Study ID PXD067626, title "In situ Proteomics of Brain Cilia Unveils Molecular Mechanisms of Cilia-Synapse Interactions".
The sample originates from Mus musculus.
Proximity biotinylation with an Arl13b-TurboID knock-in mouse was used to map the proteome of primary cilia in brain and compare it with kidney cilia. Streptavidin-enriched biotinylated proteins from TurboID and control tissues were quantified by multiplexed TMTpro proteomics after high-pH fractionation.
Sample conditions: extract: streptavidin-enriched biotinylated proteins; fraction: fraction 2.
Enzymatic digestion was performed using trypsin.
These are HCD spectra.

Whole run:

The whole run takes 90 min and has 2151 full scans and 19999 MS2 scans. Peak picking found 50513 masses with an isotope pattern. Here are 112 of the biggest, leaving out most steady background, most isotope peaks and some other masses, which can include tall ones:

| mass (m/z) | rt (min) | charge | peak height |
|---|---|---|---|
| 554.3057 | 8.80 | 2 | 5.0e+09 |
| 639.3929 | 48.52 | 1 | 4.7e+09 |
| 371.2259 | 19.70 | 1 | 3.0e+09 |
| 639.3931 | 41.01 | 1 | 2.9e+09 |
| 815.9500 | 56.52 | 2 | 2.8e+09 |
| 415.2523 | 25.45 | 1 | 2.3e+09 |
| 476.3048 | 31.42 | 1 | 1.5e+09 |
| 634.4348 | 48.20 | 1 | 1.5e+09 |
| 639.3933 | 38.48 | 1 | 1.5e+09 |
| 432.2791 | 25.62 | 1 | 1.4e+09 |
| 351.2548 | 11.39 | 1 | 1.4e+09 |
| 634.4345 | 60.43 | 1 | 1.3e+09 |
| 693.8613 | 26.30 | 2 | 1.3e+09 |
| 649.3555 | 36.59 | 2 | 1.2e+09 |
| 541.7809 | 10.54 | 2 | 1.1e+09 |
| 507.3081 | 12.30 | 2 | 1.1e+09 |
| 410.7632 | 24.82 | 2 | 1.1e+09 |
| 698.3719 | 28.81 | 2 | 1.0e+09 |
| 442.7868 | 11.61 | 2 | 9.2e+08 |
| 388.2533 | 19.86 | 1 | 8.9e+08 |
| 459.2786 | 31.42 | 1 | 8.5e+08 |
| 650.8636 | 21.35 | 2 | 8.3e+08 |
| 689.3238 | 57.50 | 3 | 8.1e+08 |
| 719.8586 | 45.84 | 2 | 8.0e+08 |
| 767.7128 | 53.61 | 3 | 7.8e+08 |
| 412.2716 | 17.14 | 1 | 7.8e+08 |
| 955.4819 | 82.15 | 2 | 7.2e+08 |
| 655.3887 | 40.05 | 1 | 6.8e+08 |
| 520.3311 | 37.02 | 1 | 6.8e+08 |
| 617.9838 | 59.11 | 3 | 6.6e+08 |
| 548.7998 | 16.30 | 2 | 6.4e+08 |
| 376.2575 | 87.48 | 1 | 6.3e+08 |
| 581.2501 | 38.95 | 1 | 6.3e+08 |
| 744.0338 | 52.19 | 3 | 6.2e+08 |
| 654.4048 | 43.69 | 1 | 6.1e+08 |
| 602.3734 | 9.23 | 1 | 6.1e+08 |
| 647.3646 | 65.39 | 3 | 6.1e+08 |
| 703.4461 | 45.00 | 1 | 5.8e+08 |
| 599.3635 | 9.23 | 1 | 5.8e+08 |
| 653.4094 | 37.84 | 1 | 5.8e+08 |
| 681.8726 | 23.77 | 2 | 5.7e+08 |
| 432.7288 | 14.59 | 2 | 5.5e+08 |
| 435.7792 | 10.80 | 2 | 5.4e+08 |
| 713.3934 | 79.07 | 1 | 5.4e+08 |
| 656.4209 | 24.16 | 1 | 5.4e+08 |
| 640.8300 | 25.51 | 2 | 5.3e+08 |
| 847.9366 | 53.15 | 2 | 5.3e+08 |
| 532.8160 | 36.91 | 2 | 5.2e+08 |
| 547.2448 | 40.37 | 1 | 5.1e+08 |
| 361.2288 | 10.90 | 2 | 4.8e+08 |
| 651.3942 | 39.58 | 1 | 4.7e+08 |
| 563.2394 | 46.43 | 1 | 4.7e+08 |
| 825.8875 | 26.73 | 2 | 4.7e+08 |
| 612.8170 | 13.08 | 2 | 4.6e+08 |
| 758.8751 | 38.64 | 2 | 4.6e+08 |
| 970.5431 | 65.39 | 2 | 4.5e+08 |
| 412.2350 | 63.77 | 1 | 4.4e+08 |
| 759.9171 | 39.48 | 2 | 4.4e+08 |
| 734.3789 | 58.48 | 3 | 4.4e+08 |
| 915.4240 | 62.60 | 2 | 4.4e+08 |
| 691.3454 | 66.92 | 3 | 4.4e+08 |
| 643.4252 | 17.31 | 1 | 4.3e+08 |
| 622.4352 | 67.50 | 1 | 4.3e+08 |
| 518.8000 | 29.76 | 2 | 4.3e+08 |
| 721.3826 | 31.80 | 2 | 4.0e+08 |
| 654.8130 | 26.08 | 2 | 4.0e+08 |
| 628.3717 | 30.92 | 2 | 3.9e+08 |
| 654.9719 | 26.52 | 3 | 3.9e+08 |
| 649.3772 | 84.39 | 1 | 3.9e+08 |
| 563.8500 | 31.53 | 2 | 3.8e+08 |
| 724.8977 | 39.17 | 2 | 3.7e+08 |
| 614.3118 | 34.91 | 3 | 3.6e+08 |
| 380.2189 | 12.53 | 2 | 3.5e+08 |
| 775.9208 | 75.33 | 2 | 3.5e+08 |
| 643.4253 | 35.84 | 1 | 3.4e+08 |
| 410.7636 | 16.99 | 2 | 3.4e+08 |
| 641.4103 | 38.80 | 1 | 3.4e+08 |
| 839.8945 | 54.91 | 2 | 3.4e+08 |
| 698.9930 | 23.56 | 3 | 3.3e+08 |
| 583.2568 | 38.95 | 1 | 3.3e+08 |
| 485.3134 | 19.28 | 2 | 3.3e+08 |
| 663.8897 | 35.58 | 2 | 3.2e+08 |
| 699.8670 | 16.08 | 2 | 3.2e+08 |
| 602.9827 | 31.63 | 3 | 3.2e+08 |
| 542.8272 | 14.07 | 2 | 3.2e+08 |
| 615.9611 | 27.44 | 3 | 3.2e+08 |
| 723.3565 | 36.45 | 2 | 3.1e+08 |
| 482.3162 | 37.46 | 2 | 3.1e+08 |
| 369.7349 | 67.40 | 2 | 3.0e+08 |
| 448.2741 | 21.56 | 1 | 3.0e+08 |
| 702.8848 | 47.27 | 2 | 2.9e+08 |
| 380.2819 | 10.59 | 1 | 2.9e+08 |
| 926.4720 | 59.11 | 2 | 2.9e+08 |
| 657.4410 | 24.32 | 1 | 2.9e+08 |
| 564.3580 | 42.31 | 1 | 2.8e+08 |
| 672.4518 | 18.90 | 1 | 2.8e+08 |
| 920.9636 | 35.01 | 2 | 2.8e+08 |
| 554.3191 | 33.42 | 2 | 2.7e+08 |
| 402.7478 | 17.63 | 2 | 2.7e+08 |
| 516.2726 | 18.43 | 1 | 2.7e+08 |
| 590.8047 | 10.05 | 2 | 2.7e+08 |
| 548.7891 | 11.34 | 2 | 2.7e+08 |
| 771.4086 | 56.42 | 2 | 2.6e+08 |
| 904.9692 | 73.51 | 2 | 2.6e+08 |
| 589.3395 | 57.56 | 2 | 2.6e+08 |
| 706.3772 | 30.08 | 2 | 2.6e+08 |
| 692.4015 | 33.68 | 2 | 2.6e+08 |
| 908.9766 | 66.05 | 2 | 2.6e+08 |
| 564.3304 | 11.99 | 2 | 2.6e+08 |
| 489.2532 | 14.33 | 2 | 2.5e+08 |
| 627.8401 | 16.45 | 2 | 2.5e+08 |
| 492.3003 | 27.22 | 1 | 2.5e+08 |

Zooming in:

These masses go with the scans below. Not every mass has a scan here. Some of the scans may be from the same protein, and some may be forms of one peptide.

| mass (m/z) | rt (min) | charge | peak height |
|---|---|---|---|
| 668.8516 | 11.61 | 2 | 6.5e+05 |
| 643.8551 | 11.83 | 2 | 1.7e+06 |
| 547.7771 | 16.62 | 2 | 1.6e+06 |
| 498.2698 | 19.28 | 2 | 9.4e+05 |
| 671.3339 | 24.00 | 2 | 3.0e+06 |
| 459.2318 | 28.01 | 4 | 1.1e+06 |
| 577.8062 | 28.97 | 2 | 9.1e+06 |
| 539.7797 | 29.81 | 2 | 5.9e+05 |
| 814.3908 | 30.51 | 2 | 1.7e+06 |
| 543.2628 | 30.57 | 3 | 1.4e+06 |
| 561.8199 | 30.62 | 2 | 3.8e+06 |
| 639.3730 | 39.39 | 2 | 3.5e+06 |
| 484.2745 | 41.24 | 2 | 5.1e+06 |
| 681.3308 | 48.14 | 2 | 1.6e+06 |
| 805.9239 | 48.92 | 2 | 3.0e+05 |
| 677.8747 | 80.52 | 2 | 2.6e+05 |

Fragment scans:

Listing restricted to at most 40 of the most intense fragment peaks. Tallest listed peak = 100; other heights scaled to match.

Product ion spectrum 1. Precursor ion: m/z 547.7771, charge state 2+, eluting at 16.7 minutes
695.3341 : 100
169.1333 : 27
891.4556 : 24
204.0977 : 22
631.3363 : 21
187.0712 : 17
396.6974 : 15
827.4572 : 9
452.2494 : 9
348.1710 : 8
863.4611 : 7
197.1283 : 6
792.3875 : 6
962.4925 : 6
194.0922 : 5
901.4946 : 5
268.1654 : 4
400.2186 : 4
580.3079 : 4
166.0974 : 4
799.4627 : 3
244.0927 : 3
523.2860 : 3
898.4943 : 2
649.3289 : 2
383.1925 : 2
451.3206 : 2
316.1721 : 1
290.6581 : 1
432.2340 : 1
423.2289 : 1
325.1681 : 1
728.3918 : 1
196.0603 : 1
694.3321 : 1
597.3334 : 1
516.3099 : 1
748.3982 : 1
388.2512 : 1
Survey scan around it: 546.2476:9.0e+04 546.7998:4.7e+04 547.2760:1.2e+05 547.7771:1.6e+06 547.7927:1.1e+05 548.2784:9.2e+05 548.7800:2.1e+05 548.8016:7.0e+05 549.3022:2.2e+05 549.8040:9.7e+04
Peak identities:
204.0977	y_2 +AN
400.2186	y_4 +PV
452.2494	b_1 +[TMTpro]-M[Oxidation]
523.2860	b_2 +A
580.3079	b_3 +G
695.3341	b_4 +D
792.3875	b_5 +P
891.4556	b_6 +V
962.4925	b_7 +A
187.0712	y_2-NH3
383.1925	y_4-NH3
516.3099	b_3-CH4SO
631.3363	b_4-CH4SO
728.3918	b_5-CH4SO
827.4572	b_6-CH4SO
898.4943	b_7-CH4SO
863.4611	a_6
169.1333	int(PV-CO)
197.1283	int(PV)
244.0927	int(AGD)
268.1654	int(PVA)
Possible peptides:
1. [TMTpro]-M[Oxidation]AGDPVAN, firm

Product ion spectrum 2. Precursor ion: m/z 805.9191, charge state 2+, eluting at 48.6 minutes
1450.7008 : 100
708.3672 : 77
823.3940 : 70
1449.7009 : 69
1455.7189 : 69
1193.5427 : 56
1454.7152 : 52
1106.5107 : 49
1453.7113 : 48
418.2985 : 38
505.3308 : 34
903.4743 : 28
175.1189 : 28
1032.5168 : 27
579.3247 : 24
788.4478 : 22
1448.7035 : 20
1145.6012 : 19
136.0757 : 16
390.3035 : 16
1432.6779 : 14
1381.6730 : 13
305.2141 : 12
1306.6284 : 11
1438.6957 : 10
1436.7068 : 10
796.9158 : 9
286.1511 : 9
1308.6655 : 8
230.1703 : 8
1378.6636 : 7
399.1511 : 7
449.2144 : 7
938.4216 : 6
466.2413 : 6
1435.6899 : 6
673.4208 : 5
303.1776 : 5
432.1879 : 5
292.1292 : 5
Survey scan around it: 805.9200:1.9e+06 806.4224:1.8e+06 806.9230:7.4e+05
Peak identities:
175.1189	y_1 +R
303.1776	y_2 +Q
466.2413	y_3 +Y
579.3247	y_4 +L
708.3672	y_5 +E
823.3940	y_6 +D
938.4216	y_7 +D
1106.5107	y_9 +PA
1193.5427	y_10 +S
418.2985	b_1 +[TMTpro]-L
505.3308	b_2 +S
673.4208	b_4 +PA
788.4478	b_5 +D
903.4743	b_6 +D
1032.5168	b_7 +E
1145.6012	b_8 +L
1308.6655	b_9 +Y
286.1511	y_2-NH3
449.2144	y_3-NH3
390.3035	a_1
796.9158	p-H2O²⁺
292.1292	int(YQ)
399.1511	int(PADD)
136.0757	imm Y
305.2141	cleaved tag
Possible peptides:
1. [TMTpro]-LSPADDELYQR, firm

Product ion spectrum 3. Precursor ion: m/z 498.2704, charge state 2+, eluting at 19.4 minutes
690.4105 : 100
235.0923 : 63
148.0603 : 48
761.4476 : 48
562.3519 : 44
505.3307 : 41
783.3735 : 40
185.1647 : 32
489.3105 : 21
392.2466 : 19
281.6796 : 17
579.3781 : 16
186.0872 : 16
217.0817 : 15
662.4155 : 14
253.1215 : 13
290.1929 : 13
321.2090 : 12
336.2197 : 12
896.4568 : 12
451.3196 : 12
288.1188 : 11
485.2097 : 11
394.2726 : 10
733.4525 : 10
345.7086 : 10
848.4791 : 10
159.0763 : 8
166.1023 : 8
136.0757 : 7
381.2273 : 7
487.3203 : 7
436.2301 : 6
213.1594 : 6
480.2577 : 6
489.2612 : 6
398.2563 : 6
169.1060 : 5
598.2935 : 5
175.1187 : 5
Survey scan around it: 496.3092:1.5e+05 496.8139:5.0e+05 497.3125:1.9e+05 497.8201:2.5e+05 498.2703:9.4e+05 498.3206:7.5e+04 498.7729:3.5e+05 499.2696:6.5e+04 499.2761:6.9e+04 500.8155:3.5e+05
Peak identities:
148.0603	y_1 +E
235.0923	y_2 +S
392.2466	b_1 +[TMTpro]-S
505.3307	b_2 +L
562.3519	b_3 +G
690.4105	b_4 +Q
761.4476	b_5 +A
848.4791	b_6 +S
217.0817	y_2-H2O
288.1188	y_3-H2O
487.3203	b_2-H2O
662.4155	a_4
733.4525	a_5
489.2612	p-H2O²⁺
159.0763	int(AS)
186.0872	int(GQ)
Possible peptides:
1. [TMTpro]-SLGQASE, firm

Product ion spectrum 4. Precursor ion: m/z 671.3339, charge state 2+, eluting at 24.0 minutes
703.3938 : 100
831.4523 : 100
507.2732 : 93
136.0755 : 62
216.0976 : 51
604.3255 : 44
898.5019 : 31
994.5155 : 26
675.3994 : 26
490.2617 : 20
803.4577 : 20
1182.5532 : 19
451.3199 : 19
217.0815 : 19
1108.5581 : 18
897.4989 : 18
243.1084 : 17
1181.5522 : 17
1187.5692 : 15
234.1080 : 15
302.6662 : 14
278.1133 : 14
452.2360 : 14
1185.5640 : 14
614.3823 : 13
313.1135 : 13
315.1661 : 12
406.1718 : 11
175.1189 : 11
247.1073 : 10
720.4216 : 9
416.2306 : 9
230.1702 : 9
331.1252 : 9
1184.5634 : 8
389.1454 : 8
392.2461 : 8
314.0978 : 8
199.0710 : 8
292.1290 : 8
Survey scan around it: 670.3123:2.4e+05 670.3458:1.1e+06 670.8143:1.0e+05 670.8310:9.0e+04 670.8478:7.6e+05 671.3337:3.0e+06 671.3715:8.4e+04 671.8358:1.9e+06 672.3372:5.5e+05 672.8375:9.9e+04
Peak identities:
234.1080	y_2 +QS
392.2461	b_1 +[TMTpro]-S
507.2732	b_2 +D
604.3255	b_3 +P
703.3938	b_4 +V
831.4523	b_5 +Q
994.5155	b_6 +Y
1108.5581	b_7 +N
216.0976	y_2-H2O
217.0815	y_2-NH3
331.1252	y_3-NH3
675.3994	a_4
803.4577	a_5
243.1084	int(NQ)
278.1133	int(YN)
292.1290	int(QY)
406.1718	int(QYN)
136.0755	imm Y
Possible peptides:
1. [TMTpro]-SDPVQYNQS, firm

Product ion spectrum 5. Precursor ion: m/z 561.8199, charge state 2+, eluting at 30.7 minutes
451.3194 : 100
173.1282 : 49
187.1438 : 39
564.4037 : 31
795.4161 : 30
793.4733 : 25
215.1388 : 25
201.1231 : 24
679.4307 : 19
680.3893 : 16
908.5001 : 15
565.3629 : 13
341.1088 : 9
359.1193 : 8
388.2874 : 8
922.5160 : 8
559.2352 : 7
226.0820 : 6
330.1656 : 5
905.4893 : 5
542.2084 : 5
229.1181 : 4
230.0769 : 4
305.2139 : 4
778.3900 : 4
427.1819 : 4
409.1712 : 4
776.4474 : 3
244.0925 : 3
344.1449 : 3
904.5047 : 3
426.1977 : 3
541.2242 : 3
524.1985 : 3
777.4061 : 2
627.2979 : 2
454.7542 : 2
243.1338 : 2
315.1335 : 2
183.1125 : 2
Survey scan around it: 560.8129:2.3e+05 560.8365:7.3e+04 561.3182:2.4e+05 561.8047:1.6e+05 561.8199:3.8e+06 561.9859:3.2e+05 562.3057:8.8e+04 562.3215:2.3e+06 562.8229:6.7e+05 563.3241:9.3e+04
Peak identities:
451.3194	y_1 +K[TMTpro]
564.4037	y_2 +L
679.4307	y_3 +D
793.4733	y_4 +N
922.5160	y_5 +E
201.1231	b_2 +VT
330.1656	b_3 +E
559.2352	b_5 +ND
776.4474	y_4-NH3
904.5047	y_5-H2O
905.4893	y_5-NH3
183.1125	b_2-H2O
426.1977	b_4-H2O
427.1819	b_4-NH3
541.2242	b_5-H2O
542.2084	b_5-NH3
173.1282	a_2
226.0820	int(EN-H2O)
229.1181	int(DL)
230.0769	int(ND)
244.0925	int(EN)
341.1088	int(END-H2O)
359.1193	int(END)
305.2139	cleaved tag
Possible peptides:
1. VTENDLK[TMTpro], firm

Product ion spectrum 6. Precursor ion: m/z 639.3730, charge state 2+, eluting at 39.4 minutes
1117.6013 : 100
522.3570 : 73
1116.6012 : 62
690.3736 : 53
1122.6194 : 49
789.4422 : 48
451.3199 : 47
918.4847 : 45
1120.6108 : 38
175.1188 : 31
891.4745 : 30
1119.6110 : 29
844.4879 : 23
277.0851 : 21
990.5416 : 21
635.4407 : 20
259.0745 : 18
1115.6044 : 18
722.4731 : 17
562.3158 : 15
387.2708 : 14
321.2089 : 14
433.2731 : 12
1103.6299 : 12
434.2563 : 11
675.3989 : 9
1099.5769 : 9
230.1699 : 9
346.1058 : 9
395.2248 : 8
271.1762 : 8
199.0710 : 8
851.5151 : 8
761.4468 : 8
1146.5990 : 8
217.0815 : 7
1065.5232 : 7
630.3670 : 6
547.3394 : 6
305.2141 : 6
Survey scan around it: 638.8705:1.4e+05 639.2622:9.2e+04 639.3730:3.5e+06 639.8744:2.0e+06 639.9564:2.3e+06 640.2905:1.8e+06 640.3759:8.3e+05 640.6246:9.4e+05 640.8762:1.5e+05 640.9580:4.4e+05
Peak identities:
175.1188	y_1 +R
387.2708	y_3 +VI
844.4879	y_7
434.2563	b_1 +[TMTpro]-E
547.3394	b_2 +L
675.3989	b_3 +Q
891.4745	b_5 +SE
990.5416	b_6 +V
1103.6299	b_7 +I
271.1762	y_2-NH3
630.3670	p-H2O²⁺
305.2141	cleaved tag
Possible peptides:
1. [TMTpro]-ELQSEVIR, firm

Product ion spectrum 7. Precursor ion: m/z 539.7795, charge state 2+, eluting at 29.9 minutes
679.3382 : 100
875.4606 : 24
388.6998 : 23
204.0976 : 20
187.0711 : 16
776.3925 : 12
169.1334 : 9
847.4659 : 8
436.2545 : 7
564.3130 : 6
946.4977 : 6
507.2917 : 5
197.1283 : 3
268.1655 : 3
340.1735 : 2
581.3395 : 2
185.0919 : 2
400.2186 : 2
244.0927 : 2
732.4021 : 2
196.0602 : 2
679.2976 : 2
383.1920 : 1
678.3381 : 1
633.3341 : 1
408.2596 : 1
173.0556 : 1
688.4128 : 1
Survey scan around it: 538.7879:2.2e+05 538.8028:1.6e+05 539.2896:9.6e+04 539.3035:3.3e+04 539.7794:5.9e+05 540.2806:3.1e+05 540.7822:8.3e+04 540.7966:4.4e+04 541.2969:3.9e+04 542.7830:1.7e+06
Compared with scan 1, the neutral mass is about 16.00 Da lighter. The peaks in common include that scan's y_2 and y_4. Shifted by that mass: that scan's b_1 to 436.2545, b_2 to 507.2917, b_3 to 564.3130, b_4 to 679.3382, b_5 to 776.3925.
Peak identities:
204.0976	y_2 +AN
400.2186	y_4 +PV
436.2545	b_1 +[TMTpro]-M
507.2917	b_2 +A
564.3130	b_3 +G
679.3382	b_4 +D
776.3925	b_5 +P
875.4606	b_6 +V
946.4977	b_7 +A
187.0711	y_2-NH3
383.1920	y_4-NH3
408.2596	a_1
847.4659	a_6
169.1334	int(PV-CO)
173.0556	int(GD)
197.1283	int(PV)
244.0927	int(AGD)
268.1655	int(PVA)
Possible peptides:
1. [TMTpro]-MAGDPVAN, firm

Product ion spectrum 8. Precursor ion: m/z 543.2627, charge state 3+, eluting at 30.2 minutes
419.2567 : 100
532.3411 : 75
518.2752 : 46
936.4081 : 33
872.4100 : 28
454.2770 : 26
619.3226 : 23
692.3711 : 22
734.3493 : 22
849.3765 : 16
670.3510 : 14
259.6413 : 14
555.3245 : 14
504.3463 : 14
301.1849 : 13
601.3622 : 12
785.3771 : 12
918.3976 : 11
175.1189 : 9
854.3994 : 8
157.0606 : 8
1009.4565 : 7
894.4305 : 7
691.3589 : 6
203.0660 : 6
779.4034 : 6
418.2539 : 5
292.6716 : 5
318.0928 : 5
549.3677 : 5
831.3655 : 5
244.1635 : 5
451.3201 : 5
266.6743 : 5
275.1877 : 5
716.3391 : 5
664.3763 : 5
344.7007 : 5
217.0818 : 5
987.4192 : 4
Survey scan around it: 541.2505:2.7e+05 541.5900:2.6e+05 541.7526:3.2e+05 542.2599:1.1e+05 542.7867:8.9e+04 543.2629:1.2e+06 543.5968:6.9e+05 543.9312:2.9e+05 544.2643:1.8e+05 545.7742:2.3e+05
Peak identities:
175.1189	y_1 +R
518.2752	y_4 +PM[Oxidation]V
259.6413	y_4²⁺
619.3226	y_5 +T
734.3493	y_6 +D
849.3765	y_7 +D
936.4081	y_8 +S
419.2567	b_1 +[TMTpro]-N
532.3411	b_2 +L
692.3711	b_3 +C[Carbamidomethyl]
779.4034	b_4 +S
894.4305	b_5 +D
1009.4565	b_6 +D
454.2770	y_4-CH4SO
555.3245	y_5-CH4SO
670.3510	y_6-CH4SO
716.3391	y_6-H2O
785.3771	y_7-CH4SO
831.3655	y_7-H2O
872.4100	y_8-CH4SO
918.3976	y_8-H2O
504.3463	a_2
664.3763	a_3
203.0660	int(SD)
217.0818	int(DT)
318.0928	int(SDD)
Possible peptides:
1. [TMTpro]-NLC[Carbamidomethyl]SDDTPM[Oxidation]VR, firm

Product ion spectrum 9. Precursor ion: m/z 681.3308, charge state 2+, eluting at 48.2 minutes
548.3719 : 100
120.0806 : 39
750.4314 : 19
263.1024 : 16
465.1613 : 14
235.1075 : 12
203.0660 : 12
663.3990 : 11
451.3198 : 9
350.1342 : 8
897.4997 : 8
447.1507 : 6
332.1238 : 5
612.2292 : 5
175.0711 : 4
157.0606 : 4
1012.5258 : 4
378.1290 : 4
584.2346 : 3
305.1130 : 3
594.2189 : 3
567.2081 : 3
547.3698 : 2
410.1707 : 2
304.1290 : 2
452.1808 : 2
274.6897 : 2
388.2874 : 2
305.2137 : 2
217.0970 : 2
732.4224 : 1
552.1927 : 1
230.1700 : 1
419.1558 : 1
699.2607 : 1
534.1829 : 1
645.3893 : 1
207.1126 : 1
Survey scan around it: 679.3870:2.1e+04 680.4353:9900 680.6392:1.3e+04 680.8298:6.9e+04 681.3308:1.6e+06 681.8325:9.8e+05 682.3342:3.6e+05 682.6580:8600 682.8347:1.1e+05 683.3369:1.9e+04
Peak identities:
451.3198	y_1 +K[TMTpro]
548.3719	y_2 +P
663.3990	y_3 +D
750.4314	y_4 +S
897.4997	y_5 +F
1012.5258	y_6 +D
203.0660	b_2 +SD
350.1342	b_3 +F
465.1613	b_4 +D
612.2292	b_5 +F
699.2607	b_6 +S
645.3893	y_3-H2O
732.4224	y_4-H2O
332.1238	b_3-H2O
447.1507	b_4-H2O
594.2189	b_5-H2O
175.0711	a_2
584.2346	a_5
207.1126	int(FS-CO)
217.0970	int(FS-H2O)
235.1075	int(FS)
263.1024	int(DF)
378.1290	int(DFD)
410.1707	int(FDF)
120.0806	imm F
305.2137	cleaved tag
Possible peptides:
1. SDFDFSDPK[TMTpro], firm

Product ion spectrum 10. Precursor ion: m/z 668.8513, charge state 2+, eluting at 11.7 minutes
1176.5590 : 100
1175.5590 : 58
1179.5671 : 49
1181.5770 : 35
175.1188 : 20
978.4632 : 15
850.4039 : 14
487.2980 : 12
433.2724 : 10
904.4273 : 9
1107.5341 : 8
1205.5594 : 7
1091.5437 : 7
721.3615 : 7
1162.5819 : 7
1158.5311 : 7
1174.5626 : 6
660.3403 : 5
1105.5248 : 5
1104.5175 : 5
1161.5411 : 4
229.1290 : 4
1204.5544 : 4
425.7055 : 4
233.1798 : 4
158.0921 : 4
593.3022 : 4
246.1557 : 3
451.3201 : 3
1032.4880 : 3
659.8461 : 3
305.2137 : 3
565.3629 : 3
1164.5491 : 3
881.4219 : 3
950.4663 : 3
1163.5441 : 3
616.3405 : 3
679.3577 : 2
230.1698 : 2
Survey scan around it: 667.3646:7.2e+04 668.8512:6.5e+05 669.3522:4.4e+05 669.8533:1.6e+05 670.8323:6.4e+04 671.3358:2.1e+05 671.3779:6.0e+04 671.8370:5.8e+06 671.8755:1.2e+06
Peak identities:
175.1188	y_1 +R
246.1557	y_2 +A
487.2980	y_4 +QI
616.3405	y_5 +E
904.4273	y_7 +C[Carbamidomethyl]Q
433.2724	b_1 +[TMTpro]-Q
593.3022	b_2 +C[Carbamidomethyl]
721.3615	b_3 +Q
850.4039	b_4 +E
978.4632	b_5 +Q
1091.5437	b_6 +I
1162.5819	b_7 +A
158.0921	y_1-NH3
229.1290	y_2-NH3
950.4663	a_5
659.8461	p-H2O²⁺
660.3403	p-NH3²⁺
305.2137	cleaved tag
Possible peptides:
1. [TMTpro]-QC[Carbamidomethyl]QEQIAR, firm

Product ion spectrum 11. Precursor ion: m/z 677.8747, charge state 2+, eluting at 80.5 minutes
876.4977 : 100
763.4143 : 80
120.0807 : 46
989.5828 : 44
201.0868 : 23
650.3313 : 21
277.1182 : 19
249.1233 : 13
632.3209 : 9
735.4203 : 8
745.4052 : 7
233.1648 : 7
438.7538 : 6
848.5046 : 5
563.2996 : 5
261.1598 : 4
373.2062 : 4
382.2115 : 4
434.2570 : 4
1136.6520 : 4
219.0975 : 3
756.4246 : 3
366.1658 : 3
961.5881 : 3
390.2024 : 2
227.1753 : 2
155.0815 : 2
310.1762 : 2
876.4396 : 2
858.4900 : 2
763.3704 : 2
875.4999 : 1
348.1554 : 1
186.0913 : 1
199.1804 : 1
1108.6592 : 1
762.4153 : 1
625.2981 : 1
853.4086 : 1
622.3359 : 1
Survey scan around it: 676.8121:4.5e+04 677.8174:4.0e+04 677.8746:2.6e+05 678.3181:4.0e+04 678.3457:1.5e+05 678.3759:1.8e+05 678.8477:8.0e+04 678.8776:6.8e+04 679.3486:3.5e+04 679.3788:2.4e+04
Peak identities:
219.0975	y_2 +EA
366.1658	y_3 +F
434.2570	b_1 +[TMTpro]-E
563.2996	b_2 +E
650.3313	b_3 +S
763.4143	b_4 +L
876.4977	b_5 +L
989.5828	b_6 +L
1136.6520	b_7 +F
201.0868	y_2-H2O
348.1554	y_3-H2O
632.3209	b_3-H2O
745.4052	b_4-H2O
858.4900	b_5-H2O
622.3359	a_3
735.4203	a_4
848.5046	a_5
961.5881	a_6
1108.6592	a_7
199.1804	int(LL-CO)
227.1753	int(LL)
233.1648	int(LF-CO)
249.1233	int(FE-CO)
261.1598	int(LF)
277.1182	int(FE)
390.2024	int(LFE)
120.0807	imm F
Possible peptides:
1. [TMTpro]-EESLLLFEA, firm

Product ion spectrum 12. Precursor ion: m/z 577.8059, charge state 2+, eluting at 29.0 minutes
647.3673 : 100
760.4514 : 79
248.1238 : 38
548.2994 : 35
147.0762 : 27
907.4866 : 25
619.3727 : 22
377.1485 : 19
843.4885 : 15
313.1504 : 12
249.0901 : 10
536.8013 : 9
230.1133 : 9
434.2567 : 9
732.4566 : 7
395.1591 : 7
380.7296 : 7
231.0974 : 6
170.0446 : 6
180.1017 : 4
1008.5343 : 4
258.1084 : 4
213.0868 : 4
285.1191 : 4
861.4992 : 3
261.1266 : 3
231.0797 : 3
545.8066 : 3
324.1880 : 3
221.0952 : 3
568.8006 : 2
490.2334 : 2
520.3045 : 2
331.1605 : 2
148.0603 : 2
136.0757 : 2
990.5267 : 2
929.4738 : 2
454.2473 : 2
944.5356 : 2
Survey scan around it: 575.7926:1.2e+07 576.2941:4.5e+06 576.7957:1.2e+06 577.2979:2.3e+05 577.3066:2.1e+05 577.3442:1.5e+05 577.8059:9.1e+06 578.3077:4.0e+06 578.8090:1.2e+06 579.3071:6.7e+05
Peak identities:
147.0762	y_1 +Q
248.1238	y_2 +T
395.1591	y_3 +M[Oxidation]
434.2567	b_1 +[TMTpro]-E
548.2994	b_2 +N
647.3673	b_3 +V
760.4514	b_4 +I
907.4866	b_5 +M[Oxidation]
1008.5343	b_6 +T
230.1133	y_2-H2O
231.0974	y_2-NH3
331.1605	y_3-CH4SO
377.1485	y_3-H2O
490.2334	y_4-H2O
843.4885	b_5-CH4SO
944.5356	b_6-CH4SO
990.5267	b_6-H2O
520.3045	a_2
619.3727	a_3
732.4566	a_4
545.8066	p-CH4SO²⁺
568.8006	p-H2O²⁺
221.0952	int(M[Oxidation]T-CO)
231.0797	int(M[Oxidation]T-H2O)
249.0901	int(M[Oxidation]T)
261.1266	int(IM[Oxidation])
Possible peptides:
1. [TMTpro]-ENVIM[Oxidation]TQ, firm

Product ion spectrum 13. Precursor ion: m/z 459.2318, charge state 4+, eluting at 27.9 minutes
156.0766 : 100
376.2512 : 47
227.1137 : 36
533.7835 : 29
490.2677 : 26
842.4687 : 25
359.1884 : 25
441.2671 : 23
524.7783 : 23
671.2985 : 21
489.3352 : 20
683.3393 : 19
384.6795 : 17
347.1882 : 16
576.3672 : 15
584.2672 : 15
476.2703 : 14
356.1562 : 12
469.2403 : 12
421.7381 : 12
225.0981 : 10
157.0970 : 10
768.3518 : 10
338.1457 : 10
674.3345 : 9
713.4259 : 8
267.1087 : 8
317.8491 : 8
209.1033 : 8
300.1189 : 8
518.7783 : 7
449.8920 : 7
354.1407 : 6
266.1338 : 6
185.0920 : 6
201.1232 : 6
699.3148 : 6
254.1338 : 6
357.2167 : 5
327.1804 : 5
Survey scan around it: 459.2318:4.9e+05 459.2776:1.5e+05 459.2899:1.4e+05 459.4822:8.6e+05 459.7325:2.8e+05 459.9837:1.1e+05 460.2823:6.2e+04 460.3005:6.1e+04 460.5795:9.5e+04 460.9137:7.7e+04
Peak identities:
156.0766	y_1 +H
227.1137	y_2 +A
356.1562	y_3 +E
469.2403	y_4 +L
584.2672	y_5 +D
671.2985	y_6 +S
768.3518	y_7 +P
384.6795	y_7²⁺
376.2512	b_1 +[TMTpro]-A
489.3352	b_2 +I
576.3672	b_3 +S
713.4259	b_4 +H
357.2167	b_4²⁺
842.4687	b_5 +E
421.7381	b_5²⁺
490.2677	b_6²⁺ +H
327.1804	b_6³⁺
533.7835	b_7²⁺ +S
683.3393	b_10²⁺ +PSD
209.1033	y_2-H2O
338.1457	y_3-H2O
524.7783	b_7-H2O²⁺
674.3345	b_10-H2O²⁺
157.0970	int(SP-CO)
185.0920	int(SP)
201.1232	int(IS)
225.0981	int(SH)
267.1087	int(HE)
300.1189	int(PSD)
354.1407	int(SHE)
Possible peptides:
1. [TMTpro]-AISHEHSPSDLEAH, firm

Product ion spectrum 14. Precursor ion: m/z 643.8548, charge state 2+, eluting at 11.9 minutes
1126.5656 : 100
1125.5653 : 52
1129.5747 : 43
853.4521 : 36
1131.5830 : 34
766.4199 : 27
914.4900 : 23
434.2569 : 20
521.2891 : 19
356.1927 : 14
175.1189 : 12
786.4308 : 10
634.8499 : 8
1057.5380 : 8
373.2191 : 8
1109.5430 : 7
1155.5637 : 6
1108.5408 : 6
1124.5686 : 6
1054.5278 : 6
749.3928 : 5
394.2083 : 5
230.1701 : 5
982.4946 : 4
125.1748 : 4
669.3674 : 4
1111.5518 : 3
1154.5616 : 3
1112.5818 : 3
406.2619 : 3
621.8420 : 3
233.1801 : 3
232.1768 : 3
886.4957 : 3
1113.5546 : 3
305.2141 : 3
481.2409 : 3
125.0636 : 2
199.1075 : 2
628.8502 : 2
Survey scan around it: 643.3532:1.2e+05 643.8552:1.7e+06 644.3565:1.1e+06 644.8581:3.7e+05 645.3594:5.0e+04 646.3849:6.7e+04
Peak identities:
175.1189	y_1 +R
373.2191	y_3 +PT
669.3674	y_6 +PAQ
766.4199	y_7 +P
853.4521	y_8 +S
434.2569	b_1 +[TMTpro]-E
521.2891	b_2 +S
786.4308	b_5 +PPA
914.4900	b_6 +Q
1112.5818	b_8 +PT
356.1927	y_3-NH3
749.3928	y_7-NH3
406.2619	a_1
886.4957	a_6
634.8499	p-H2O²⁺
394.2083	int(PPAQ)
305.2141	cleaved tag
Possible peptides:
1. [TMTpro]-ESPPAQPTR, firm

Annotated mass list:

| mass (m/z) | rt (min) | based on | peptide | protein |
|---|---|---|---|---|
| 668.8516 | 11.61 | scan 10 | [TMTpro]-QC[Carbamidomethyl]QEQIAR | Abcb8 |
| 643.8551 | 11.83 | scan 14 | [TMTpro]-ESPPAQPTR | Abcb8 |
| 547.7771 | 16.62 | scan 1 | [TMTpro]-M[Oxidation]AGDPVAN | Ppp2r1a |
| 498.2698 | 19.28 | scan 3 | [TMTpro]-SLGQASE | Ndufaf3 |
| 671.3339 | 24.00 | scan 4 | [TMTpro]-SDPVQYNQS | Vps13a |
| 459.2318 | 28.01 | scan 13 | [TMTpro]-AISHEHSPSDLEAH | Ppp2r1a |
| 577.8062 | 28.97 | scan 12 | [TMTpro]-ENVIM[Oxidation]TQ | Ppp2r1a |
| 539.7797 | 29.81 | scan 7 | [TMTpro]-MAGDPVAN | Ppp2r1a |
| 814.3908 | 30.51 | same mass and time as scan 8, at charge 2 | [TMTpro]-NLC[Carbamidomethyl]SDDTPM[Oxidation]VR | Ppp2r1a |
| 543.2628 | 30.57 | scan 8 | [TMTpro]-NLC[Carbamidomethyl]SDDTPM[Oxidation]VR | Ppp2r1a |
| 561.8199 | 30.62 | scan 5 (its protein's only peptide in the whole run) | VTENDLK[TMTpro] | Predicted gene 5591 (Q8CDK1) (rests on one peptide) |
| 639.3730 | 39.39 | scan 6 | [TMTpro]-ELQSEVIR | Vps13a |
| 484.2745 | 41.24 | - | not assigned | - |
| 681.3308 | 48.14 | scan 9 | SDFDFSDPK[TMTpro] | Vps13a |
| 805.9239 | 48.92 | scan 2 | [TMTpro]-LSPADDELYQR | Ndufaf3 |
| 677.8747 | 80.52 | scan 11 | [TMTpro]-EESLLLFEA | Qars1 |

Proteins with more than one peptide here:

- Scans 1, 7, 8, 12 and 13: 4 peptides of Serine/threonine-protein phosphatase 2A 65 kDa regulatory subunit A alpha isoform (Ppp2r1a, Q76MZ3). These scans cover residues 114-127, 172-182, 319-325 and 528-535 of its 589 residues.
- Scans 2 and 3: 2 peptides of NADH dehydrogenase [ubiquinone] 1 alpha subcomplex assembly factor 3 (Ndufaf3, Q9JKL4). These scans cover residues 35-45 and 179-185 of its 185 residues.
- Scans 4, 6 and 9: 3 peptides of Intermembrane lipid transfer protein VPS13A (Vps13a, Q5H8C4). These scans cover residues 268-276, 2415-2423 and 2831-2838 of its 3166 residues.
- Scans 10 and 14: 2 peptides of Mitochondrial potassium channel ATP-binding subunit (Abcb8, Q9CXJ4). These scans cover residues 100-108 and 304-311 of its 717 residues.